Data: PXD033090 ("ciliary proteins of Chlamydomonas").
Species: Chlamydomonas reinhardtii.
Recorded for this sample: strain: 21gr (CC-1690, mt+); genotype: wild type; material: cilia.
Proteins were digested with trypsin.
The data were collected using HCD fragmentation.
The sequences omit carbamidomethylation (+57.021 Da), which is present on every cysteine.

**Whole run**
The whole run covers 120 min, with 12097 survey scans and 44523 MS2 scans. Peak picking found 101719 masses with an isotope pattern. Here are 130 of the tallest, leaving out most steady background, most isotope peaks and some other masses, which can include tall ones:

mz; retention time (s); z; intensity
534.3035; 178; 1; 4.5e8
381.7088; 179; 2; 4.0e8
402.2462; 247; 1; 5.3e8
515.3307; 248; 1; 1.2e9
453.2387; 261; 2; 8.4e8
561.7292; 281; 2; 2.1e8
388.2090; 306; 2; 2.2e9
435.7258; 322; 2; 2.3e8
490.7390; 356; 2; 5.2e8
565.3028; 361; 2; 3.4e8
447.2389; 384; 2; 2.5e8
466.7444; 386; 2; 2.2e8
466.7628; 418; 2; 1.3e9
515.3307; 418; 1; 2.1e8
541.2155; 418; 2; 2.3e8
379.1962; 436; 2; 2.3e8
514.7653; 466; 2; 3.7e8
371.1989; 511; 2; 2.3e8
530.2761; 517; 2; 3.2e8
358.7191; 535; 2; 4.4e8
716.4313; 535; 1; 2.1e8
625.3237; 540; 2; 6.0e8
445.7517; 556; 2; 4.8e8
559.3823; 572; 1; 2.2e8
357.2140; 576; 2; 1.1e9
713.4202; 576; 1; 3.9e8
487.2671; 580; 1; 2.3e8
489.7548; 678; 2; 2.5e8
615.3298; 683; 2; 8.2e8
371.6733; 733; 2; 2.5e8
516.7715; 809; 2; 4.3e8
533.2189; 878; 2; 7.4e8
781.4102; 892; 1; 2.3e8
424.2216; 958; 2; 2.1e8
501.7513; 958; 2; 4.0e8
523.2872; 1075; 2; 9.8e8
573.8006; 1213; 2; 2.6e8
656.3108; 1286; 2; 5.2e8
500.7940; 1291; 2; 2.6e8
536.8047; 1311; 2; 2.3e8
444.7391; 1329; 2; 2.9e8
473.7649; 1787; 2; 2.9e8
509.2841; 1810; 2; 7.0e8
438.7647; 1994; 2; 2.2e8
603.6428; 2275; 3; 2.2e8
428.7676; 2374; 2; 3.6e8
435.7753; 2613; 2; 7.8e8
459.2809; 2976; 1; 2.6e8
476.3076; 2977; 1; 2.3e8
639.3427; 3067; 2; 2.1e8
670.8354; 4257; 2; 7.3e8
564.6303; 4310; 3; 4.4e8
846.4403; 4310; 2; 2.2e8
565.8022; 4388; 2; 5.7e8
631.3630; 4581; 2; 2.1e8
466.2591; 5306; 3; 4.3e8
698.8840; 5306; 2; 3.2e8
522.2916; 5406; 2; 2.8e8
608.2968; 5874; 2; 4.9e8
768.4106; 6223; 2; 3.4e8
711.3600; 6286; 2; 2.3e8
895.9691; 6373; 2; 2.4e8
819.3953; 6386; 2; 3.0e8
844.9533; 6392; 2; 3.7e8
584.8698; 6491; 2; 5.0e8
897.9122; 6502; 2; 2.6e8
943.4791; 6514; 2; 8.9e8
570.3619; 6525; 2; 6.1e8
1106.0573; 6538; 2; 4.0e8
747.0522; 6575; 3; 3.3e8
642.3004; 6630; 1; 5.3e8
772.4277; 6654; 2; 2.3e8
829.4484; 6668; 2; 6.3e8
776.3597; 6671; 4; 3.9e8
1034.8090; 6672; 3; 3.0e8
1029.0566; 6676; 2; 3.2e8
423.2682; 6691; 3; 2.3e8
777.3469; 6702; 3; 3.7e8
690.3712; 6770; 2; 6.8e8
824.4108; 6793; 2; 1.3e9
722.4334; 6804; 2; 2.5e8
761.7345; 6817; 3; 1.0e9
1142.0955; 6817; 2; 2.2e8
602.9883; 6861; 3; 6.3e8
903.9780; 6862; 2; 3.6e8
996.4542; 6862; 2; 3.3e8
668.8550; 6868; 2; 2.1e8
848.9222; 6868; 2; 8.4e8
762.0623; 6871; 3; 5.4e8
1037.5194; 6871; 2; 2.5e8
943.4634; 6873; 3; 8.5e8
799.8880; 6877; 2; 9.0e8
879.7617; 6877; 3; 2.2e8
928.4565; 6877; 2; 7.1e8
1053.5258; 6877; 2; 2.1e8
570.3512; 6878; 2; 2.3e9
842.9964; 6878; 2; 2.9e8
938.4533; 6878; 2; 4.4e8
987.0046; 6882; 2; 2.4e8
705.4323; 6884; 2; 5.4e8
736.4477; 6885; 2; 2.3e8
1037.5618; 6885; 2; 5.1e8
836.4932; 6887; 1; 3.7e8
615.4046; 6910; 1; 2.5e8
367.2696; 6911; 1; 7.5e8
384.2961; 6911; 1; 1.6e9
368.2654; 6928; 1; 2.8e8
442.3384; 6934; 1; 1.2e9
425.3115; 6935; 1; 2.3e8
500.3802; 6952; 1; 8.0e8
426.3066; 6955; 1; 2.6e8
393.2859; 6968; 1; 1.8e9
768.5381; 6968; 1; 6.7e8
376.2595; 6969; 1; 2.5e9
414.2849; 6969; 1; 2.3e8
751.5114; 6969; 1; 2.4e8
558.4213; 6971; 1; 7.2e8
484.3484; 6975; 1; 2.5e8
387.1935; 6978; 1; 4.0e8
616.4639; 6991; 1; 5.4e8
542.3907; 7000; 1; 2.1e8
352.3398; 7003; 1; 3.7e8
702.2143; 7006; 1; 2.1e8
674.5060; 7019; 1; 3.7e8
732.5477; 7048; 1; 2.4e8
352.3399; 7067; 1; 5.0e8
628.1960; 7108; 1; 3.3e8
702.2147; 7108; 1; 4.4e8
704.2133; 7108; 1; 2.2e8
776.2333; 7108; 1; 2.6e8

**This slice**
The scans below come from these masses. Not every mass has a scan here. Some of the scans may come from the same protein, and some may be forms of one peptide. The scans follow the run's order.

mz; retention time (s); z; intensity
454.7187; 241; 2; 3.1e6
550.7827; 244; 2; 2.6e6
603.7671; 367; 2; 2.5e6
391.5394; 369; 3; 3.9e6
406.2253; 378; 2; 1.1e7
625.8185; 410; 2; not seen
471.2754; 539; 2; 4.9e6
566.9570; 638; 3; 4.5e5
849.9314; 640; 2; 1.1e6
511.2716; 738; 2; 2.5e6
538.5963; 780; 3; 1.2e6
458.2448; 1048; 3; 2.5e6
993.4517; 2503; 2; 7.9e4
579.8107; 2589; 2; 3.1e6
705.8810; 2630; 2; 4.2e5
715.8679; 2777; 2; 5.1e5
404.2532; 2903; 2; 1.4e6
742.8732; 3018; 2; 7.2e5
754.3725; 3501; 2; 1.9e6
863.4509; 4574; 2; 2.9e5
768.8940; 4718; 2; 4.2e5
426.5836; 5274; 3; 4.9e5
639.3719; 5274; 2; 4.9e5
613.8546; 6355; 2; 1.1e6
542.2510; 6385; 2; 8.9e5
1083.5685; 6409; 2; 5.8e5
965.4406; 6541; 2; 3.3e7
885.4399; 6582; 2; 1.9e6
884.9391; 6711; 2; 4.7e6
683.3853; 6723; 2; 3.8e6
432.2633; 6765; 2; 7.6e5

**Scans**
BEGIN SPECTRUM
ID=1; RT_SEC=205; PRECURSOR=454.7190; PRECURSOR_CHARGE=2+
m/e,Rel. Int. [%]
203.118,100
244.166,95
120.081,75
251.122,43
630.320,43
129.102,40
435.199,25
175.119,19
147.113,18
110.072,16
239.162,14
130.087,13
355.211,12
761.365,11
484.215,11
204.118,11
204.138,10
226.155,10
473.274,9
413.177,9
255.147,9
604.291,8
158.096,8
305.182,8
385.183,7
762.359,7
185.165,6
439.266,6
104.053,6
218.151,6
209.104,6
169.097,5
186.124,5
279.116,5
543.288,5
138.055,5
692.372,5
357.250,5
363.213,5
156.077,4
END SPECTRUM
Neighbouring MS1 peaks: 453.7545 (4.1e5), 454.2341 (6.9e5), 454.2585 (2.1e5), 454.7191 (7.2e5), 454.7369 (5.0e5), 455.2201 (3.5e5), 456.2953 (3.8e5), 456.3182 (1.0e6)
Fragment annotation: y1 +K (147.113), y2 +A (218.151), y3 +H (355.211), y5 +ST (543.288), y6 +S (630.320), y7 +M (761.365), b2 +FM (279.116), y1-H2O (129.102), y1-NH3 (130.087), a2 (251.122), internal SSTH (413.177), immonium M (104.053), immonium H (110.072), immonium F (120.081)
Ranked matches:
1. FMSSTHAK (0.95)
Protein: Uncharacterized protein (CHLRE_03g171800v5, A8IEJ6)

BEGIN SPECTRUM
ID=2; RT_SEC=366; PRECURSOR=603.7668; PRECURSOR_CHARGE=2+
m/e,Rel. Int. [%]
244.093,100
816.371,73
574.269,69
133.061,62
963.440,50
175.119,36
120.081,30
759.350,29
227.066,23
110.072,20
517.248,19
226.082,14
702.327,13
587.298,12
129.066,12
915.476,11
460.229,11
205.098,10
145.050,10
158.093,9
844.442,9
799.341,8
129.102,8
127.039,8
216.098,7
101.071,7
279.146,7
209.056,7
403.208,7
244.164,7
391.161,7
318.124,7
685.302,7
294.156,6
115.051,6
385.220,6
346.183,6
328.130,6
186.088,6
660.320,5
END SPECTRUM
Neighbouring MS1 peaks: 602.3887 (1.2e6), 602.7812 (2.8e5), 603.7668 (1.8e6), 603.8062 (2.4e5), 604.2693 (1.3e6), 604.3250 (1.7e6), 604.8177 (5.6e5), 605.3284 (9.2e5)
Fragment annotation: y1 +R (175.119), y4 +GGG (346.183), y5 +G (403.208), y6 +G (460.229), y7 +G (517.248), y8 +G (574.269), y9 +Q (702.327), y10 +G (759.350), y11 +G (816.371), y12 +F (963.440), b2 +DQ (244.093), b3 +F (391.161), y1-NH3 (158.093), y9-NH3 (685.302), y11-NH3 (799.341), b2-H2O (226.082), b2-NH3 (227.066), a2 (216.098), internal GG (115.051), internal GQ (186.088), internal FG (205.098), immonium Q (101.071), immonium F (120.081)
Ranked matches:
1. DQFGGQGGGGGGGR (0.99)
Protein: Uncharacterized protein (CHLRE_17g721250v5, A0A2K3CQB1)

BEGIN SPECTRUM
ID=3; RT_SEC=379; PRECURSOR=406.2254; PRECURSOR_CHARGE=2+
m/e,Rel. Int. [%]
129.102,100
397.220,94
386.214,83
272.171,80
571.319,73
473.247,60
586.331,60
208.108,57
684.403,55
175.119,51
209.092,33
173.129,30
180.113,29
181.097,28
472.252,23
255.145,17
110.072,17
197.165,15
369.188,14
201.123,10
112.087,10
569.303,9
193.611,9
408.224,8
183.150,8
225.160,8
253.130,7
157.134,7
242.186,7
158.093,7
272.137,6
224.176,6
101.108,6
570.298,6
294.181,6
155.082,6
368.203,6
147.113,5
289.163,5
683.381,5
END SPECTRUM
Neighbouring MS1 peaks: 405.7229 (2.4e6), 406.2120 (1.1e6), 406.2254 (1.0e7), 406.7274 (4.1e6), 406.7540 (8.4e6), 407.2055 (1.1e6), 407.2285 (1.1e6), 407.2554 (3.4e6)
Fragment annotation: y1 +R (175.119), y2 +N (289.163), y3 +P (386.214), y4 +S (473.247), y5 +L (586.331), y6 +P (683.381), y1-NH3 (158.093), y2-NH3 (272.137), y3-H2O (368.203), y3-NH3 (369.188), y5-NH3 (569.303), b2-H2O (208.108), b2-NH3 (209.092), b4-H2O (408.224), prec-H2O^2 (397.220), internal LS-CO (173.129), internal LS (201.123), immonium R-NH3 (112.087)
Ranked matches:
1. QPLSPNR (0.99)
Protein: Uncharacterized protein (CHLRE_03g171800v5, A8IEJ6)

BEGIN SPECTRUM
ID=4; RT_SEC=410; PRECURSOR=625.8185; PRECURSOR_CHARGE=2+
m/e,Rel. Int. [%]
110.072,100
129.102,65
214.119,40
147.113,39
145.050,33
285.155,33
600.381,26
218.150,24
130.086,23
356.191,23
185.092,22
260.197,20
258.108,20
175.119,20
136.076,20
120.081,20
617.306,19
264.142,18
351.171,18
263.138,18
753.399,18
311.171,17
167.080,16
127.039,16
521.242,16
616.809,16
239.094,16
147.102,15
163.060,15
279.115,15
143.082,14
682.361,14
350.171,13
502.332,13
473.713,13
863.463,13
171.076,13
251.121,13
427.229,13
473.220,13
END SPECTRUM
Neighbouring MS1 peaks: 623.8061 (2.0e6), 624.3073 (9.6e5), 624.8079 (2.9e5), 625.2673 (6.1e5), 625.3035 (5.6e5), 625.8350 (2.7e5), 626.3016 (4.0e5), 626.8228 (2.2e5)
Fragment annotation: y1 +K (147.113), y2 +L (260.197), y7 (863.463), y1-H2O (129.102), y1-NH3 (130.086), prec-H2O^2 (616.809), prec-NH3^2 (617.306), immonium H (110.072)
Ranked matches:
1. QMQHEISHLK (0.60)
2. something unlisted (0.40)
Protein: Uncharacterized protein (CHLRE_10g430700v5, A0A2K3D9U8), if the peptide is right

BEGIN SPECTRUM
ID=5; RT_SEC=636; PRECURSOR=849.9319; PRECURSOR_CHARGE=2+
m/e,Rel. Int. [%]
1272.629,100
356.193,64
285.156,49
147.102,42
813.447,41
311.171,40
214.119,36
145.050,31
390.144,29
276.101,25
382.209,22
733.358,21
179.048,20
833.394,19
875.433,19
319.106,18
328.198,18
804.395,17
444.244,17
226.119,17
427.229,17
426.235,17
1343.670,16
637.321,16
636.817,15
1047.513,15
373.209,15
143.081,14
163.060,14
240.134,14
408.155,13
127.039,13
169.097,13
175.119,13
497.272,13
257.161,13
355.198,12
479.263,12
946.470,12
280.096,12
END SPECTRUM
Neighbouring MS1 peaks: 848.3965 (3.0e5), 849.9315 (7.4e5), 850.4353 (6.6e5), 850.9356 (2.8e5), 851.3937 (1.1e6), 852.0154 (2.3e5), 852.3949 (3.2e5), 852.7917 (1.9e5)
Fragment annotation: y1 +R (175.119), y8 (733.358), y9 +A (804.395), y10 +A (875.433), y11 +A (946.470), y12 +T (1047.513), y14 +PQ (1272.629), y14^2 (636.817), y15 +A (1343.670), b2 +AA (143.081), b3 +A (214.119), b4 +A (285.156), b5 +A (356.193), b6 +A (427.229), a4 (257.161), a5 (328.198), internal AP (169.097), internal PQ (226.119), internal AAP (240.134), internal AAAP (311.171), y14^2 isotope (637.321)
Ranked matches:
1. AAAAAAPQTAAAGGSAGTQR (0.99)
Protein: Flagellar associated protein (CHLRE_11g467531v5, A0A2K3D764)

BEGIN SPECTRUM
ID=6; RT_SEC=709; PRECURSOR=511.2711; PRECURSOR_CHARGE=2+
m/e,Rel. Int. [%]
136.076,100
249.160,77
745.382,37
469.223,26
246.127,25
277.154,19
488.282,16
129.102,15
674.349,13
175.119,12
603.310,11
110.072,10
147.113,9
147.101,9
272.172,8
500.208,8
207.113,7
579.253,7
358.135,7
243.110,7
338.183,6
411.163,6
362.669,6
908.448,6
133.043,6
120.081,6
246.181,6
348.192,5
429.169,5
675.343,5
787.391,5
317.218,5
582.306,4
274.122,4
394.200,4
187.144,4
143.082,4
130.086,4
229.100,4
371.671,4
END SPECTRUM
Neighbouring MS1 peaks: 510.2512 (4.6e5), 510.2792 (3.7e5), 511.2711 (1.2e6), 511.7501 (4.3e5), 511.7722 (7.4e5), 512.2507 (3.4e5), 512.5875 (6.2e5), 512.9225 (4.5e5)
Fragment annotation: y1 +K (147.113), y2 +V (246.181), y3 +A (317.218), y5 +GN (488.282), y6 +D (603.310), y7 +A (674.349), y8 +A (745.382), y9 +Y (908.448), b2 +LY (277.154), b3 +A (348.192), y1-H2O (129.102), y1-NH3 (130.086), a2 (249.160), internal AA (143.082), internal GNA (243.110), internal ADGN (358.135), immonium Y (136.076)
Ranked matches:
1. LYAADGNAVK (0.99)
Protein: Uncharacterized protein (CHLRE_17g721250v5, A0A2K3CQB1)

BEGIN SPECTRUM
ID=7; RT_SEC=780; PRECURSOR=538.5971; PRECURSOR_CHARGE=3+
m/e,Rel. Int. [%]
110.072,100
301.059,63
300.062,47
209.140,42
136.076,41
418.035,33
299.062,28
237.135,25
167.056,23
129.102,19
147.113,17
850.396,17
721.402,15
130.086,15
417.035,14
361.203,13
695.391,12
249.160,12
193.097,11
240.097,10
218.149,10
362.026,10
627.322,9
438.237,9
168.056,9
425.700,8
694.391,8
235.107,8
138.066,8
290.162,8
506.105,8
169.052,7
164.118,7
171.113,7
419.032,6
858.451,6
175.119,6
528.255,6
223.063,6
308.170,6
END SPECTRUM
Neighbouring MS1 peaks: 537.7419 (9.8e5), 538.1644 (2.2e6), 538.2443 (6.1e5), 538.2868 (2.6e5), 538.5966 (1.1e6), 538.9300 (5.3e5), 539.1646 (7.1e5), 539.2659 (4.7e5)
Fragment annotation: y1 +K (147.113), y2 +A (218.149), y4 +GY (438.237), y8 (850.396), y8^2 (425.700), b2 +HV (237.135), b3 +A (308.170), b6 +YVG (627.322), y1-H2O (129.102), y1-NH3 (130.086), b3-H2O (290.162), a2 (209.140), internal VA (171.113), internal AY (235.107), immonium H (110.072), immonium Y (136.076)
Ranked matches:
1. HVAYVGHPEADGYAK (0.99)
Protein: Uncharacterized protein (CHLRE_10g430700v5, A0A2K3D9U8)

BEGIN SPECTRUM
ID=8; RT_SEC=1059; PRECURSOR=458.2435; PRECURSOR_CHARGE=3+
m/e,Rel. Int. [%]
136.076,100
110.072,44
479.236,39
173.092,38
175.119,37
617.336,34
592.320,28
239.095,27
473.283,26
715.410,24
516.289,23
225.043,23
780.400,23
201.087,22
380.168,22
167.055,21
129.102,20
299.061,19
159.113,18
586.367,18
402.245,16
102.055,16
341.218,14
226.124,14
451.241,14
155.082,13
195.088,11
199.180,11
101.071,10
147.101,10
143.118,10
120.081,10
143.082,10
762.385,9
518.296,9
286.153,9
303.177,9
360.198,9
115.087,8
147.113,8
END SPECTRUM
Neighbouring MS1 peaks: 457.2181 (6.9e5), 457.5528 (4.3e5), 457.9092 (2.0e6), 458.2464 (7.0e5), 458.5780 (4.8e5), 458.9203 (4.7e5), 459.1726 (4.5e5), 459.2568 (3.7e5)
Fragment annotation: no assignments
Ranked matches: no peptide assigned

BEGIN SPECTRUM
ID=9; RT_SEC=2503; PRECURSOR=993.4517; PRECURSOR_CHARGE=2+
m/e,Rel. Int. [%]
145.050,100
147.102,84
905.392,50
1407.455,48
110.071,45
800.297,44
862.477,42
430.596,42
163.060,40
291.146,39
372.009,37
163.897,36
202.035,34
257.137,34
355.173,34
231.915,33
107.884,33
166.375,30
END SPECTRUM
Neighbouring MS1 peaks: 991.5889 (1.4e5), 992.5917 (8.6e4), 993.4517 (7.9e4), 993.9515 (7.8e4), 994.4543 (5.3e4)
Fragment annotation: no assignments
Ranked matches: no peptide assigned

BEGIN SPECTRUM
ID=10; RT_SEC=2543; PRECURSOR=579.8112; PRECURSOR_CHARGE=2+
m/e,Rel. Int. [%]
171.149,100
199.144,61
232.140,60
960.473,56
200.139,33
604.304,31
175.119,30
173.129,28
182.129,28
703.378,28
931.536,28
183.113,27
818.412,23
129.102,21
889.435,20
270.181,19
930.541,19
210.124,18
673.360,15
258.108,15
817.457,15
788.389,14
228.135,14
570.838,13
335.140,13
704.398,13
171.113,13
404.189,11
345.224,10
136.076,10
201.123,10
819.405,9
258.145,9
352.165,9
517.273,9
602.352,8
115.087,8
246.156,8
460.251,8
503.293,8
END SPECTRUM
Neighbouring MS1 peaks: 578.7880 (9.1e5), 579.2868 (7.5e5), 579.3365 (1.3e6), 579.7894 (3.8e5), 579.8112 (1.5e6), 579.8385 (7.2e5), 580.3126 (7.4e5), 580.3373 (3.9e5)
Fragment annotation: y1 +R (175.119), y2 +A (246.156), y9 (889.435), y10 +A (960.473), b2 +VV (199.144), b3 +A (270.181), a2 (171.149), internal VAS (258.145)
Ranked matches:
1. VVAAEAVASDAR (0.80)
2. something unlisted (0.20)
Protein: Uncharacterized protein (CHLRE_07g320200v5, A0A2K3DIZ7), if the peptide is right

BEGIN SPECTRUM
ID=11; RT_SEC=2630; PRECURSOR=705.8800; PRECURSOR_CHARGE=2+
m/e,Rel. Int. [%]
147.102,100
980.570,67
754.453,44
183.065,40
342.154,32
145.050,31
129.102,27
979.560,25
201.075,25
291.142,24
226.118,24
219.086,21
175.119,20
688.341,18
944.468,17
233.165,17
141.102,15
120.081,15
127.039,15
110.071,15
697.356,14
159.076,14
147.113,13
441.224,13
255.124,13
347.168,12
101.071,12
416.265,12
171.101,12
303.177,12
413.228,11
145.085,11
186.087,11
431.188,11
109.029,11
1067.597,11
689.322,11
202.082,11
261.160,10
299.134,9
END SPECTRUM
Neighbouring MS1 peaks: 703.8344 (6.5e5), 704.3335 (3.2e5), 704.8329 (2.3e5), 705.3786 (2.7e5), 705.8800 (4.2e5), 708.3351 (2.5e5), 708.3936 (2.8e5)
Fragment annotation: y1 +R (175.119), y3 +GA (303.177), y4 +L (416.265), y7 +PQL (754.453), y9 +PQ (979.560), b2 +AS (159.076), b5 +ANS (431.188), immonium Q (101.071), y9 isotope (980.570)
Ranked matches:
1. ASANSPQPQLLGAR at M+1 (0.85)
2. something unlisted (0.15)
Protein: Uncharacterized protein (CHLRE_10g430700v5, A0A2K3D9U8)

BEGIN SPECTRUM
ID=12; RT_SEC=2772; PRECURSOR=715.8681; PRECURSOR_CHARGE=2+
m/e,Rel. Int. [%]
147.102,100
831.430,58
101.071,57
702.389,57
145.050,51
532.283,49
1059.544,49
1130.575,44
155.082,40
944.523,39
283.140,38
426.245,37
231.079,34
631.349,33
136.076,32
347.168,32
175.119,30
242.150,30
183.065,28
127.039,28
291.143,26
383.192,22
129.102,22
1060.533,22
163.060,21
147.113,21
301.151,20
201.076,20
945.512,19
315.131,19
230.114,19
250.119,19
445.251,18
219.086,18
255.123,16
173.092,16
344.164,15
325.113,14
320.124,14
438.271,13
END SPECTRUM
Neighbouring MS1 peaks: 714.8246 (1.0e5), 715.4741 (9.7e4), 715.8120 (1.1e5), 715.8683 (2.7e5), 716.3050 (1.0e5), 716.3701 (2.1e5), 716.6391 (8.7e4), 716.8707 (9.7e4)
Fragment annotation: y1 +R (175.119), y5 (445.251), y6 +S (532.283), y7 +V (631.349), y8 +A (702.389), y9 +E (831.430), y10 +L (944.523), y11 +D (1059.544), y12 +A (1130.575), b2 +AT (173.092), b3 +Q (301.151), b2-H2O (155.082), b3-H2O (283.140), internal QAD (315.131), immonium Q (101.071)
Ranked matches:
1. ATQADLEAVSAGAAR (0.99)
Protein: Uncharacterized protein (CHLRE_10g430700v5, A0A2K3D9U8)

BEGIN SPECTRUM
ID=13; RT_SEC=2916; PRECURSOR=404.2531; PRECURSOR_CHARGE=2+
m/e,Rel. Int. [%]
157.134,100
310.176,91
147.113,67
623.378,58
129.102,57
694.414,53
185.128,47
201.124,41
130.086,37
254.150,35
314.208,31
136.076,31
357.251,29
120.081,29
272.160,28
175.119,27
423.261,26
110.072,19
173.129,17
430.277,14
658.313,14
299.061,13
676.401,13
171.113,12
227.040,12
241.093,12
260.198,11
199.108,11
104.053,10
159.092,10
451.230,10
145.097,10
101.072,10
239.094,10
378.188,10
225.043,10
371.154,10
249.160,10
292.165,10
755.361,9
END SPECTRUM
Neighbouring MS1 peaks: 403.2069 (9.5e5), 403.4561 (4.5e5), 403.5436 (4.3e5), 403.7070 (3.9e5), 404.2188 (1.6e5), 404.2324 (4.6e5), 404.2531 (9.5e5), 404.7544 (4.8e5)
Fragment annotation: y1 +K (147.113), y2 +Y (310.176), y3 +L (423.261), y5 +SL (623.378), y6 +A (694.414), b2 +LA (185.128), b3 +S (272.160), y1-H2O (129.102), y1-NH3 (130.086), y2-H2O (292.165), y6-H2O (676.401), b3-H2O (254.150), a2 (157.134), internal SL-CO (173.129), internal SL (201.124), internal SLL (314.208), immonium Y (136.076)
Ranked matches:
1. LASLLYK (0.99)
Protein: Uncharacterized protein (CHLRE_17g721250v5, A0A2K3CQB1)

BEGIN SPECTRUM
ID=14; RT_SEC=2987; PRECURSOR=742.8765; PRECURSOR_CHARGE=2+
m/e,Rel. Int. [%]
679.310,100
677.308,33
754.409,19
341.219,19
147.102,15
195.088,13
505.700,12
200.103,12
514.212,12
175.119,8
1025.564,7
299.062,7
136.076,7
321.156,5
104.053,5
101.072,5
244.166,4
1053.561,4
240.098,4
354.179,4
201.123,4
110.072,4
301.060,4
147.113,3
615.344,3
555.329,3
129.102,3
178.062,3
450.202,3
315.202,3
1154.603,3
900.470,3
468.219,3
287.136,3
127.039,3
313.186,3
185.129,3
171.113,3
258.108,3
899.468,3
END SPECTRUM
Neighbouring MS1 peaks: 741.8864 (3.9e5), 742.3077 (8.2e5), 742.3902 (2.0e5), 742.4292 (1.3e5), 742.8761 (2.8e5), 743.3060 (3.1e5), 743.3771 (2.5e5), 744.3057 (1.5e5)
Fragment annotation: y1 +K (147.113), y3 +PA (315.202), y8 (754.409), y11 +AVE (1053.561), y12 +T (1154.603), b3 +GAA (200.103), y1-H2O (129.102), y2-NH3 (201.123), a2 (101.072), immonium M (104.053)
Ranked matches:
1. GAAMTAVEPPTGSPAK (0.90)
Protein: Flagellar associated protein (CHLRE_11g467531v5, A0A2K3D764)

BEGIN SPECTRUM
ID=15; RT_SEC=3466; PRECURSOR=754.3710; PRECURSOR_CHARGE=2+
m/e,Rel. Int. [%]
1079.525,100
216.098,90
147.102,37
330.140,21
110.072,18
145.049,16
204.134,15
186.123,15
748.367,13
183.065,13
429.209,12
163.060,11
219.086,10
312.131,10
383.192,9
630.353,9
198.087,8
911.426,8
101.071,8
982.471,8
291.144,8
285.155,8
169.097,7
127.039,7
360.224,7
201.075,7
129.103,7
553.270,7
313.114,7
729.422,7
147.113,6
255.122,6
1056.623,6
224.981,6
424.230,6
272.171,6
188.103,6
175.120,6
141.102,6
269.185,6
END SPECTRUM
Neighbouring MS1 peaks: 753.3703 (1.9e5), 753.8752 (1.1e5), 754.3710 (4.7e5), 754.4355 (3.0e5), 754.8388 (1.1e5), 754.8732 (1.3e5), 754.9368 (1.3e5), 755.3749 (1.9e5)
Fragment annotation: y1 +R (175.120), y2 +P (272.171), y7 (748.367), y8 +Y (911.426), y9 +A (982.471), y10 +P (1079.525), b2 +NT (216.098), b3 +N (330.140), b4 +V (429.209), b2-H2O (198.087), b3-H2O (312.131), b3-NH3 (313.114), a2 (188.103), internal PA-CO (141.102), internal PA (169.097), immonium Q (101.071)
Ranked matches:
1. NTNVPAYGFGSQPR (0.99)
Protein: Uncharacterized protein (CHLRE_03g171800v5, A8IEJ6)

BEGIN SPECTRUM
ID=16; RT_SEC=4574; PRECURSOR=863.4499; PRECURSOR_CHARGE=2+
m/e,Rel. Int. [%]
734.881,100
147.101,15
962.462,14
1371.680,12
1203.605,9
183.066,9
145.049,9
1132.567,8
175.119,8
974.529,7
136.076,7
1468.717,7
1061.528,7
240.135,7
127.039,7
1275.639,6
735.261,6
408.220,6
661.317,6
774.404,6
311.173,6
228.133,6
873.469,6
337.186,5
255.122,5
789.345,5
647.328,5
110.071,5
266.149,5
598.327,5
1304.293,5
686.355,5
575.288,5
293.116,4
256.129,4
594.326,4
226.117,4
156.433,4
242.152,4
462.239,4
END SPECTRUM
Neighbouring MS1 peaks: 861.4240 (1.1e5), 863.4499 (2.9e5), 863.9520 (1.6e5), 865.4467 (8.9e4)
Fragment annotation: y1 +R (175.119), y6 (598.327), y9 +SYN (962.462), y10 +V (1061.528), y11 +A (1132.567), y12 +A (1203.605), y14 +PA (1371.680), y14^2 (686.355), y15 +P (1468.717), y15^2 (734.881), b7 (594.326), b3-H2O (240.135), b4-H2O (337.186), internal PAG (226.117), internal GPT (256.129), internal PPA (266.149), internal PPAAA (408.220), immonium Y (136.076)
Ranked matches:
1. TGVPPAAAVSYNPAGPTR (0.90)
Protein: Uncharacterized protein (CHLRE_10g430700v5, A0A2K3D9U8)

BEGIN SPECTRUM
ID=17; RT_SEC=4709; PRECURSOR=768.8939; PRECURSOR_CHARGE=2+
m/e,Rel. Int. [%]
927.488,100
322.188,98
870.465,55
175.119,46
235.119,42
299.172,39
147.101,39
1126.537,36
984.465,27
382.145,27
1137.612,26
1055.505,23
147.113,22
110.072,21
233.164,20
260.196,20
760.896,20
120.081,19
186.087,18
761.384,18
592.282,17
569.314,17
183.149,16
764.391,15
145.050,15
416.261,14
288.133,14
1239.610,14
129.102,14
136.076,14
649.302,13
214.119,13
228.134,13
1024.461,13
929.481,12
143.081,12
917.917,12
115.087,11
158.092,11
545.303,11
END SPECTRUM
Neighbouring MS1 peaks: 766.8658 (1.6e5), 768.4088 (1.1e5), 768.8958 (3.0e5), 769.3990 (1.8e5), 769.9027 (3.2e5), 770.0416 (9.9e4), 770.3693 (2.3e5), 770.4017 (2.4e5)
Fragment annotation: y1 +R (175.119), y4 +AAV (416.261), y5 +E (545.303), y8 +PEV (870.465), y9 +G (927.488), y11 +PL (1137.612), y11^2 (569.314), y1-NH3 (158.092), b7-H2O (382.145), b9-H2O (592.282), b10-H2O (649.302)
Ranked matches:
1. GGGGGGGPLGPEVEAAVR (0.90)
Protein: Uncharacterized protein (CHLRE_10g430700v5, A0A2K3D9U8)

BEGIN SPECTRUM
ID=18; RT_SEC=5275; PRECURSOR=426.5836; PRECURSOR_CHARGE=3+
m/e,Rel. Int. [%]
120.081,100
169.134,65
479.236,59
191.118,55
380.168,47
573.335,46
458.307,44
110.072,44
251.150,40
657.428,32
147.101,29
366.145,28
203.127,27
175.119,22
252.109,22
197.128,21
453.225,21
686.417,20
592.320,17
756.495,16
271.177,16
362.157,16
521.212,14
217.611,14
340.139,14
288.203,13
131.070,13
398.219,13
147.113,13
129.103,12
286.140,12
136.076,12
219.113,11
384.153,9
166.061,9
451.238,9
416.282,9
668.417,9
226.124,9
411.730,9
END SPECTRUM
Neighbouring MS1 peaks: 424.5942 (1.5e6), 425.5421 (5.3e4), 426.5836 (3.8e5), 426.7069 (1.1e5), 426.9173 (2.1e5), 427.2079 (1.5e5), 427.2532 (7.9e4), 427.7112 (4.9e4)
Fragment annotation: y1 +R (175.119), y2 +I (288.203), y4 +GI (458.307), y5 +D (573.335), y6 +L (686.417), b2 +HN (252.109), b3 +Q (380.168), b4 +V (479.236), b5 +L (592.320), y2-NH3 (271.177), b3-H2O (362.157), a4 (451.238), internal LDG (286.140), immonium H (110.072)
Ranked matches:
1. HNQVLLDGIIR (0.99)
Protein: Uncharacterized protein (CHLRE_10g430700v5, A0A2K3D9U8)

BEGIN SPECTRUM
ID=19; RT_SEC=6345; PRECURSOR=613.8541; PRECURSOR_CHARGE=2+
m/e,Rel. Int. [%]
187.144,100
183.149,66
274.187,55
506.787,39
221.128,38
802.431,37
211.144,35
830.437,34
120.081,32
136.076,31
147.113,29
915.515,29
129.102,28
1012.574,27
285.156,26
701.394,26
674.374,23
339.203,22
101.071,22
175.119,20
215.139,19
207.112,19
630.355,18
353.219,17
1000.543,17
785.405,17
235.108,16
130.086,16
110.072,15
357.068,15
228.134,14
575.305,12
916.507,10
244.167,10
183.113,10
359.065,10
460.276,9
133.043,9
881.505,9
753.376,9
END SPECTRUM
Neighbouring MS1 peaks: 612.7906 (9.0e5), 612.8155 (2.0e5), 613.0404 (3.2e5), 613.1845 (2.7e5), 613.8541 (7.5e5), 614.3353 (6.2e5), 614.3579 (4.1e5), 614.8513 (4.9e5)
Fragment annotation: y1 +K (147.113), y4 +EAL (460.276), y5 +D (575.305), y6 +V (674.374), y7 +Q (802.431), y8 +L (915.515), y9 +P (1012.574), y9^2 (506.787), b2 +TL (215.139), y1-H2O (129.102), y1-NH3 (130.086), y7-NH3 (785.405), a2 (187.144), internal PLQ (339.203), immonium Q (101.071)
Ranked matches:
1. TLPLQVDEALK (0.99)
Protein: Uncharacterized protein (CHLRE_10g430700v5, A0A2K3D9U8)
Apparently also in the isolation window: LNGLEAALGDVR, 2+, precursor 614.34. Ions: y1 (175.119), b2 (228.134), y2 (274.187), b3 (285.156), y6 (630.355), y7 (701.394), y8 (830.437), y10 (1000.543)

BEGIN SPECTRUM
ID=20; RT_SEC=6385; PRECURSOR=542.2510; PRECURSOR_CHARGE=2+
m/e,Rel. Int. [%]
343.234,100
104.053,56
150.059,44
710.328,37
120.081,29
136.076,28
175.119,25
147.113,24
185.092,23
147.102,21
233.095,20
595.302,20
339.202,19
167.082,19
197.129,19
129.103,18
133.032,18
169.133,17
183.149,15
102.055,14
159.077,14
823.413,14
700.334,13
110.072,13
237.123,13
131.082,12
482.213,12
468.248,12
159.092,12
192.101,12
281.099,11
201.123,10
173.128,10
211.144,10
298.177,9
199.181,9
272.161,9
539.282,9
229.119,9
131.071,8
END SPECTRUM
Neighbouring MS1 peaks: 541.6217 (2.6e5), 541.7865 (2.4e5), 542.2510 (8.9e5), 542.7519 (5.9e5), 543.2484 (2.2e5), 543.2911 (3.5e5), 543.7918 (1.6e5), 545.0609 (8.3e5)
Fragment annotation: y1 +R (175.119), y3 +CF (482.213), y4 +L (595.302), y5 +D (710.328), y6 +I (823.413), a1 (102.055), a2 (233.095), immonium M (104.053), immonium F (120.081)
Ranked matches:
1. EMIDLCFR (0.99)
Protein: Uncharacterized protein (CHLRE_10g430700v5, A0A2K3D9U8)

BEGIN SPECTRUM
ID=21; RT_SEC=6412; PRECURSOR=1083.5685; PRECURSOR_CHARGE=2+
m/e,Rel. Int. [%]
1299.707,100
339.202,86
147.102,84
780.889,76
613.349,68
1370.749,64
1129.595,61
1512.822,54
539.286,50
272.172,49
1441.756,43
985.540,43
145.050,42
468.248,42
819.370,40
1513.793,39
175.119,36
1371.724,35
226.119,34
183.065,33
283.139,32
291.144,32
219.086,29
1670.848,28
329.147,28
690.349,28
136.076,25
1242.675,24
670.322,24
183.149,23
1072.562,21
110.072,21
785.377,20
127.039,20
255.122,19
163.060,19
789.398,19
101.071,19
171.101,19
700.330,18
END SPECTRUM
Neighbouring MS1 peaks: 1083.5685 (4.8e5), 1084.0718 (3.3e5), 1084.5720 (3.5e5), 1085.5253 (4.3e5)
Fragment annotation: y1 +R (175.119), y8 (690.349), y11 +PVV (985.540), y12 +S (1072.562), y13 +G (1129.595), y14 +L (1242.675), y15 +G (1299.707), y16 +A (1370.749), y17 +A (1441.756), y18 +A (1512.822), internal GPQ (283.139), immonium Q (101.071)
Ranked matches:
1. GGVGPQSAAAAGLGSPVVTAAASGGR (0.90)
Protein: Uncharacterized protein (CHLRE_10g430700v5, A0A2K3D9U8)

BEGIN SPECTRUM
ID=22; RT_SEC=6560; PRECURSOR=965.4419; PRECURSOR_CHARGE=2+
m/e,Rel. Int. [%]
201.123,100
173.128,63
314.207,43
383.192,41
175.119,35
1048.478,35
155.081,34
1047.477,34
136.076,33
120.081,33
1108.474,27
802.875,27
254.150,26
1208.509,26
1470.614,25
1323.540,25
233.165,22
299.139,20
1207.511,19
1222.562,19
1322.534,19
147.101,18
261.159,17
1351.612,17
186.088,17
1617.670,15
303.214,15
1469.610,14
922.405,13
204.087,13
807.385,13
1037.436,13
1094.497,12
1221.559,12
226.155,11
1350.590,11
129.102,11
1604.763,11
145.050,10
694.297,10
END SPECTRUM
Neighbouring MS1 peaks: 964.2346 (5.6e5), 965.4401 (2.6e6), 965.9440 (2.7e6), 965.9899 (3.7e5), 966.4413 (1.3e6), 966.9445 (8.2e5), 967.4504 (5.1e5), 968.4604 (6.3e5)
Fragment annotation: y1 +R (175.119), y6 (694.297), y7 +I (807.385), y8 +D (922.405), y9 +D (1037.436), y10 +A (1108.474), y11 +I (1221.559), y12 +E (1350.590), a2 (299.139), immonium Y (136.076)
Ranked matches:
1. YYPGVEIADDISTESDR (0.99)
Protein: Uncharacterized protein (CHLRE_17g721250v5, A0A2K3CQB1)
Apparently also in the isolation window: TVLFFDCPEEEMEKR, 2+, precursor 965.44. Ions: b2 (201.123), y2 (303.214), b3 (314.207), y8 (1047.477), y9 (1207.511), y10 (1322.534), y11 (1469.610)

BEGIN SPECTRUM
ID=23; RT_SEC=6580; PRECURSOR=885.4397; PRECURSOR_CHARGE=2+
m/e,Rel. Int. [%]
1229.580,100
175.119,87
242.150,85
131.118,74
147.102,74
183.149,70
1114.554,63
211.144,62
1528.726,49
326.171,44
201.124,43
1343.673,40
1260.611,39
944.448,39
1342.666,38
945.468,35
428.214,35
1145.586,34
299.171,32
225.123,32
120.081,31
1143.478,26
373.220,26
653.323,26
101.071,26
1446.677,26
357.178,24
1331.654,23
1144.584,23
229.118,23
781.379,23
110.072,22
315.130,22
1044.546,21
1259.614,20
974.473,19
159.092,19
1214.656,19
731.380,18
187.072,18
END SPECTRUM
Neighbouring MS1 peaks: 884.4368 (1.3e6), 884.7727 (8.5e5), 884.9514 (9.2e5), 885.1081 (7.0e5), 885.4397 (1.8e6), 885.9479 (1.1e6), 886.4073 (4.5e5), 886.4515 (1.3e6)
Fragment annotation: y1 +R (175.119), y5 (653.323), y6 +Q (781.379), y7 +Y (944.448), y9 +GL (1114.554), y10 +N(deam) (1229.580), y11 +L (1342.666), y13 +GE (1528.726), b2 +LQ (242.150), b3 +G (299.171), b4 +E (428.214), b2-NH3 (225.123), internal QGE (315.130), immonium Q (101.071), y11 isotope (1343.673)
Ranked matches:
1. LQGELN(deam)GLYQSYLDR (0.99)
Protein: Uncharacterized protein (CHLRE_17g721250v5, A0A2K3CQB1)

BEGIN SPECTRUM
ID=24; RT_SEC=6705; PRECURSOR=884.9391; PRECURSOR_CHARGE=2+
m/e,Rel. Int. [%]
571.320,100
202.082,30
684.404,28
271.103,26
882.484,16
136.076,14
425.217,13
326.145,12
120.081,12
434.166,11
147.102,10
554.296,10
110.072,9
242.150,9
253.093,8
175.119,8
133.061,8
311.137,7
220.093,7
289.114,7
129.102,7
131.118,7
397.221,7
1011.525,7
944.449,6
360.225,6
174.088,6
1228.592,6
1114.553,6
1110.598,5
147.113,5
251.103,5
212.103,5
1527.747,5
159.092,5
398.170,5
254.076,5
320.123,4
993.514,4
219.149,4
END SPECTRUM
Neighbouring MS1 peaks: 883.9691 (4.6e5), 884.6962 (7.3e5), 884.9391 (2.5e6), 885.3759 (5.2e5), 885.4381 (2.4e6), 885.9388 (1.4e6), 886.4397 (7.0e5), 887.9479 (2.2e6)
Relative to scan 23, this peptide measures about 1.00 Da lighter. Recurring here: scan 23's b2, y1, y7 and y9. Moved by the same mass: that scan's y10 to 1228.592, y13 to 1527.747.
Fragment annotation: y1 +R (175.119), y7 (944.449), y9 +GL (1114.553), y10 +N (1228.592), y13 +GEL (1527.747), b2 +LQ (242.150), immonium Y (136.076)
Ranked matches:
1. LQGELNGLYQSYLDR (0.75)
2. something unlisted (0.25)
Protein: Uncharacterized protein (CHLRE_17g721250v5, A0A2K3CQB1), if the peptide is right

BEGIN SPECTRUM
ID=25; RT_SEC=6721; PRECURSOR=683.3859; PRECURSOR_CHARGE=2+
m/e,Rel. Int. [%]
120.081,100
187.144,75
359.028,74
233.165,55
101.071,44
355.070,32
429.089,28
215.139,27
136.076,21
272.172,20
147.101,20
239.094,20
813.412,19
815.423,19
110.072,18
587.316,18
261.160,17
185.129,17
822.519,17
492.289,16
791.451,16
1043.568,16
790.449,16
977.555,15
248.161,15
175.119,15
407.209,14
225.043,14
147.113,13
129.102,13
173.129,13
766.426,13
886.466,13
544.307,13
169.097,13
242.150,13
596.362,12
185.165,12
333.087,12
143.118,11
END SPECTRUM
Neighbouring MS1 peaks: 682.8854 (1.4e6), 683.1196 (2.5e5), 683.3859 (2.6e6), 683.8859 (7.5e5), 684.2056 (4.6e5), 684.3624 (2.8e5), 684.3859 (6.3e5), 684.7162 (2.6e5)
Fragment annotation: y1 +K (147.113), y2 +T (248.161), y4 +ML (492.289), y7 +AQV (790.449), b2 +FL (261.160), y1-H2O (129.102), a2 (233.165), immonium Q (101.071), immonium F (120.081), y7 isotope (791.451)
Ranked matches:
1. FLQSVAQVMLTK at M+1 (0.75)
2. something unlisted (0.25)
Protein: Uncharacterized protein (CHLRE_17g721250v5, A0A2K3CQB1), if the peptide is right

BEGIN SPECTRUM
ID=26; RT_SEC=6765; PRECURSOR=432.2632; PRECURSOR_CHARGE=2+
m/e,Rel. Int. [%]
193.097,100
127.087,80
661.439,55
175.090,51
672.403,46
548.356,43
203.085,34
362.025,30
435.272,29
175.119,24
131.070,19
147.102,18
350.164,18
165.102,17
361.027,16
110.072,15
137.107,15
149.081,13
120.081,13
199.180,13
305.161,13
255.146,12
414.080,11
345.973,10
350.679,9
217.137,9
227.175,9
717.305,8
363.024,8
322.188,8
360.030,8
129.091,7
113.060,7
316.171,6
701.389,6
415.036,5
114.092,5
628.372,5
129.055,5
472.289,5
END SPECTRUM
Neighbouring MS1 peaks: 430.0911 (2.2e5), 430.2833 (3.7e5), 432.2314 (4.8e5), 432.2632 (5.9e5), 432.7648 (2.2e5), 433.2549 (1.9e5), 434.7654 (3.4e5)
Fragment annotation: y1 +R (175.119), y2 +F (322.188), y3 +L (435.272), y4 +L (548.356), y5 +L (661.439), b2 +AM (203.085), b3 +L (316.171), y2-NH3 (305.161), a2 (175.090), immonium F (120.081)
Ranked matches:
1. AMLLLFR (0.99)
Protein: Voltage-gated Ca2+ channel, alpha subunit (CHLRE_16g665100v5, A0A2K3CTS2)

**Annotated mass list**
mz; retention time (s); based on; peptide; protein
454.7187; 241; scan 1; FMSSTHAK; Uncharacterized protein (A8IEJ6)
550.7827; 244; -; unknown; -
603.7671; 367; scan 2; DQFGGQGGGGGGGR; Uncharacterized protein (A0A2K3CQB1)
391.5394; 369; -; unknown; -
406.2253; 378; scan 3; QPLSPNR; Uncharacterized protein (A8IEJ6)
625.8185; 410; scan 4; QMQHEISHLK (uncertain); Uncharacterized protein (A0A2K3D9U8), if the peptide is right
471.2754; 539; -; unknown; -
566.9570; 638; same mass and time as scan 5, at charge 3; AAAAAAPQTAAAGGSAGTQR; Flagellar associated protein (A0A2K3D764)
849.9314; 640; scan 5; AAAAAAPQTAAAGGSAGTQR; Flagellar associated protein (A0A2K3D764)
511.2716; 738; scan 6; LYAADGNAVK; Uncharacterized protein (A0A2K3CQB1)
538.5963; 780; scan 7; HVAYVGHPEADGYAK; Uncharacterized protein (A0A2K3D9U8)
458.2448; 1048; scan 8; unknown; -
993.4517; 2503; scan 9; unknown; -
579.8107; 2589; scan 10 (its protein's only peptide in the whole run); VVAAEAVASDAR (uncertain); Uncharacterized protein (A0A2K3DIZ7), if the peptide is right (rests on one peptide)
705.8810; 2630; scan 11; ASANSPQPQLLGAR at M+1; Uncharacterized protein (A0A2K3D9U8)
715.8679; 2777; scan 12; ATQADLEAVSAGAAR; Uncharacterized protein (A0A2K3D9U8)
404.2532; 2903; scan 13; LASLLYK; Uncharacterized protein (A0A2K3CQB1)
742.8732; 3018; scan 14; GAAMTAVEPPTGSPAK; Flagellar associated protein (A0A2K3D764)
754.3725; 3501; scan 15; NTNVPAYGFGSQPR; Uncharacterized protein (A8IEJ6)
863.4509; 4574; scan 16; TGVPPAAAVSYNPAGPTR; Uncharacterized protein (A0A2K3D9U8)
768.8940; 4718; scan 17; GGGGGGGPLGPEVEAAVR; Uncharacterized protein (A0A2K3D9U8)
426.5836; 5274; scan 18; HNQVLLDGIIR; Uncharacterized protein (A0A2K3D9U8)
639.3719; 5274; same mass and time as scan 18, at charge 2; HNQVLLDGIIR; Uncharacterized protein (A0A2K3D9U8)
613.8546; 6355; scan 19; TLPLQVDEALK; Uncharacterized protein (A0A2K3D9U8)
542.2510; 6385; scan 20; EMIDLCFR; Uncharacterized protein (A0A2K3D9U8)
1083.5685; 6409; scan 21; GGVGPQSAAAAGLGSPVVTAAASGGR; Uncharacterized protein (A0A2K3D9U8)
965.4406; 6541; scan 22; YYPGVEIADDISTESDR; Uncharacterized protein (A0A2K3CQB1)
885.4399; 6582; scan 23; LQGELN(deam)GLYQSYLDR; Uncharacterized protein (A0A2K3CQB1)
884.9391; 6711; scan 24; LQGELNGLYQSYLDR (uncertain); Uncharacterized protein (A0A2K3CQB1), if the peptide is right
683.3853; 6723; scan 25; FLQSVAQVMLTK at M+1 (uncertain); Uncharacterized protein (A0A2K3CQB1), if the peptide is right
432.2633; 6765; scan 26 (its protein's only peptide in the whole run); AMLLLFR; Voltage-gated Ca2+ channel, alpha subunit (A0A2K3CTS2) (rests on one peptide)

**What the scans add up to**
- Scans 1, 3 and 15: 3 peptides of Uncharacterized protein (CHLRE_03g171800v5, A8IEJ6). These scans cover residues 125-131, 247-254 and 284-297 of its 313 residues.
- Scans 2, 6, 13, 22 and 23: 5 peptides of Uncharacterized protein (CHLRE_17g721250v5, A0A2K3CQB1). These scans cover residues 46-62, 86-95, 100-106, 244-258 and 351-364 of its 443 residues. Scans 24 and 25 may belong here too.
- Scans 5 and 14: 2 peptides of Flagellar associated protein (CHLRE_11g467531v5, A0A2K3D764). These scans cover residues 367-402 of its 421 residues.
- Scans 7, 11, 12, 16, 17, 18, 19, 20 and 21: 9 peptides of Uncharacterized protein (CHLRE_10g430700v5, A0A2K3D9U8). These scans cover residues 15-29, 530-540, 902-915, 921-928, 1418-1428, 1586-1603, 1849-1866, 2529-2543 and 2950-2975 of its 3085 residues. Scan 4 may belong here too.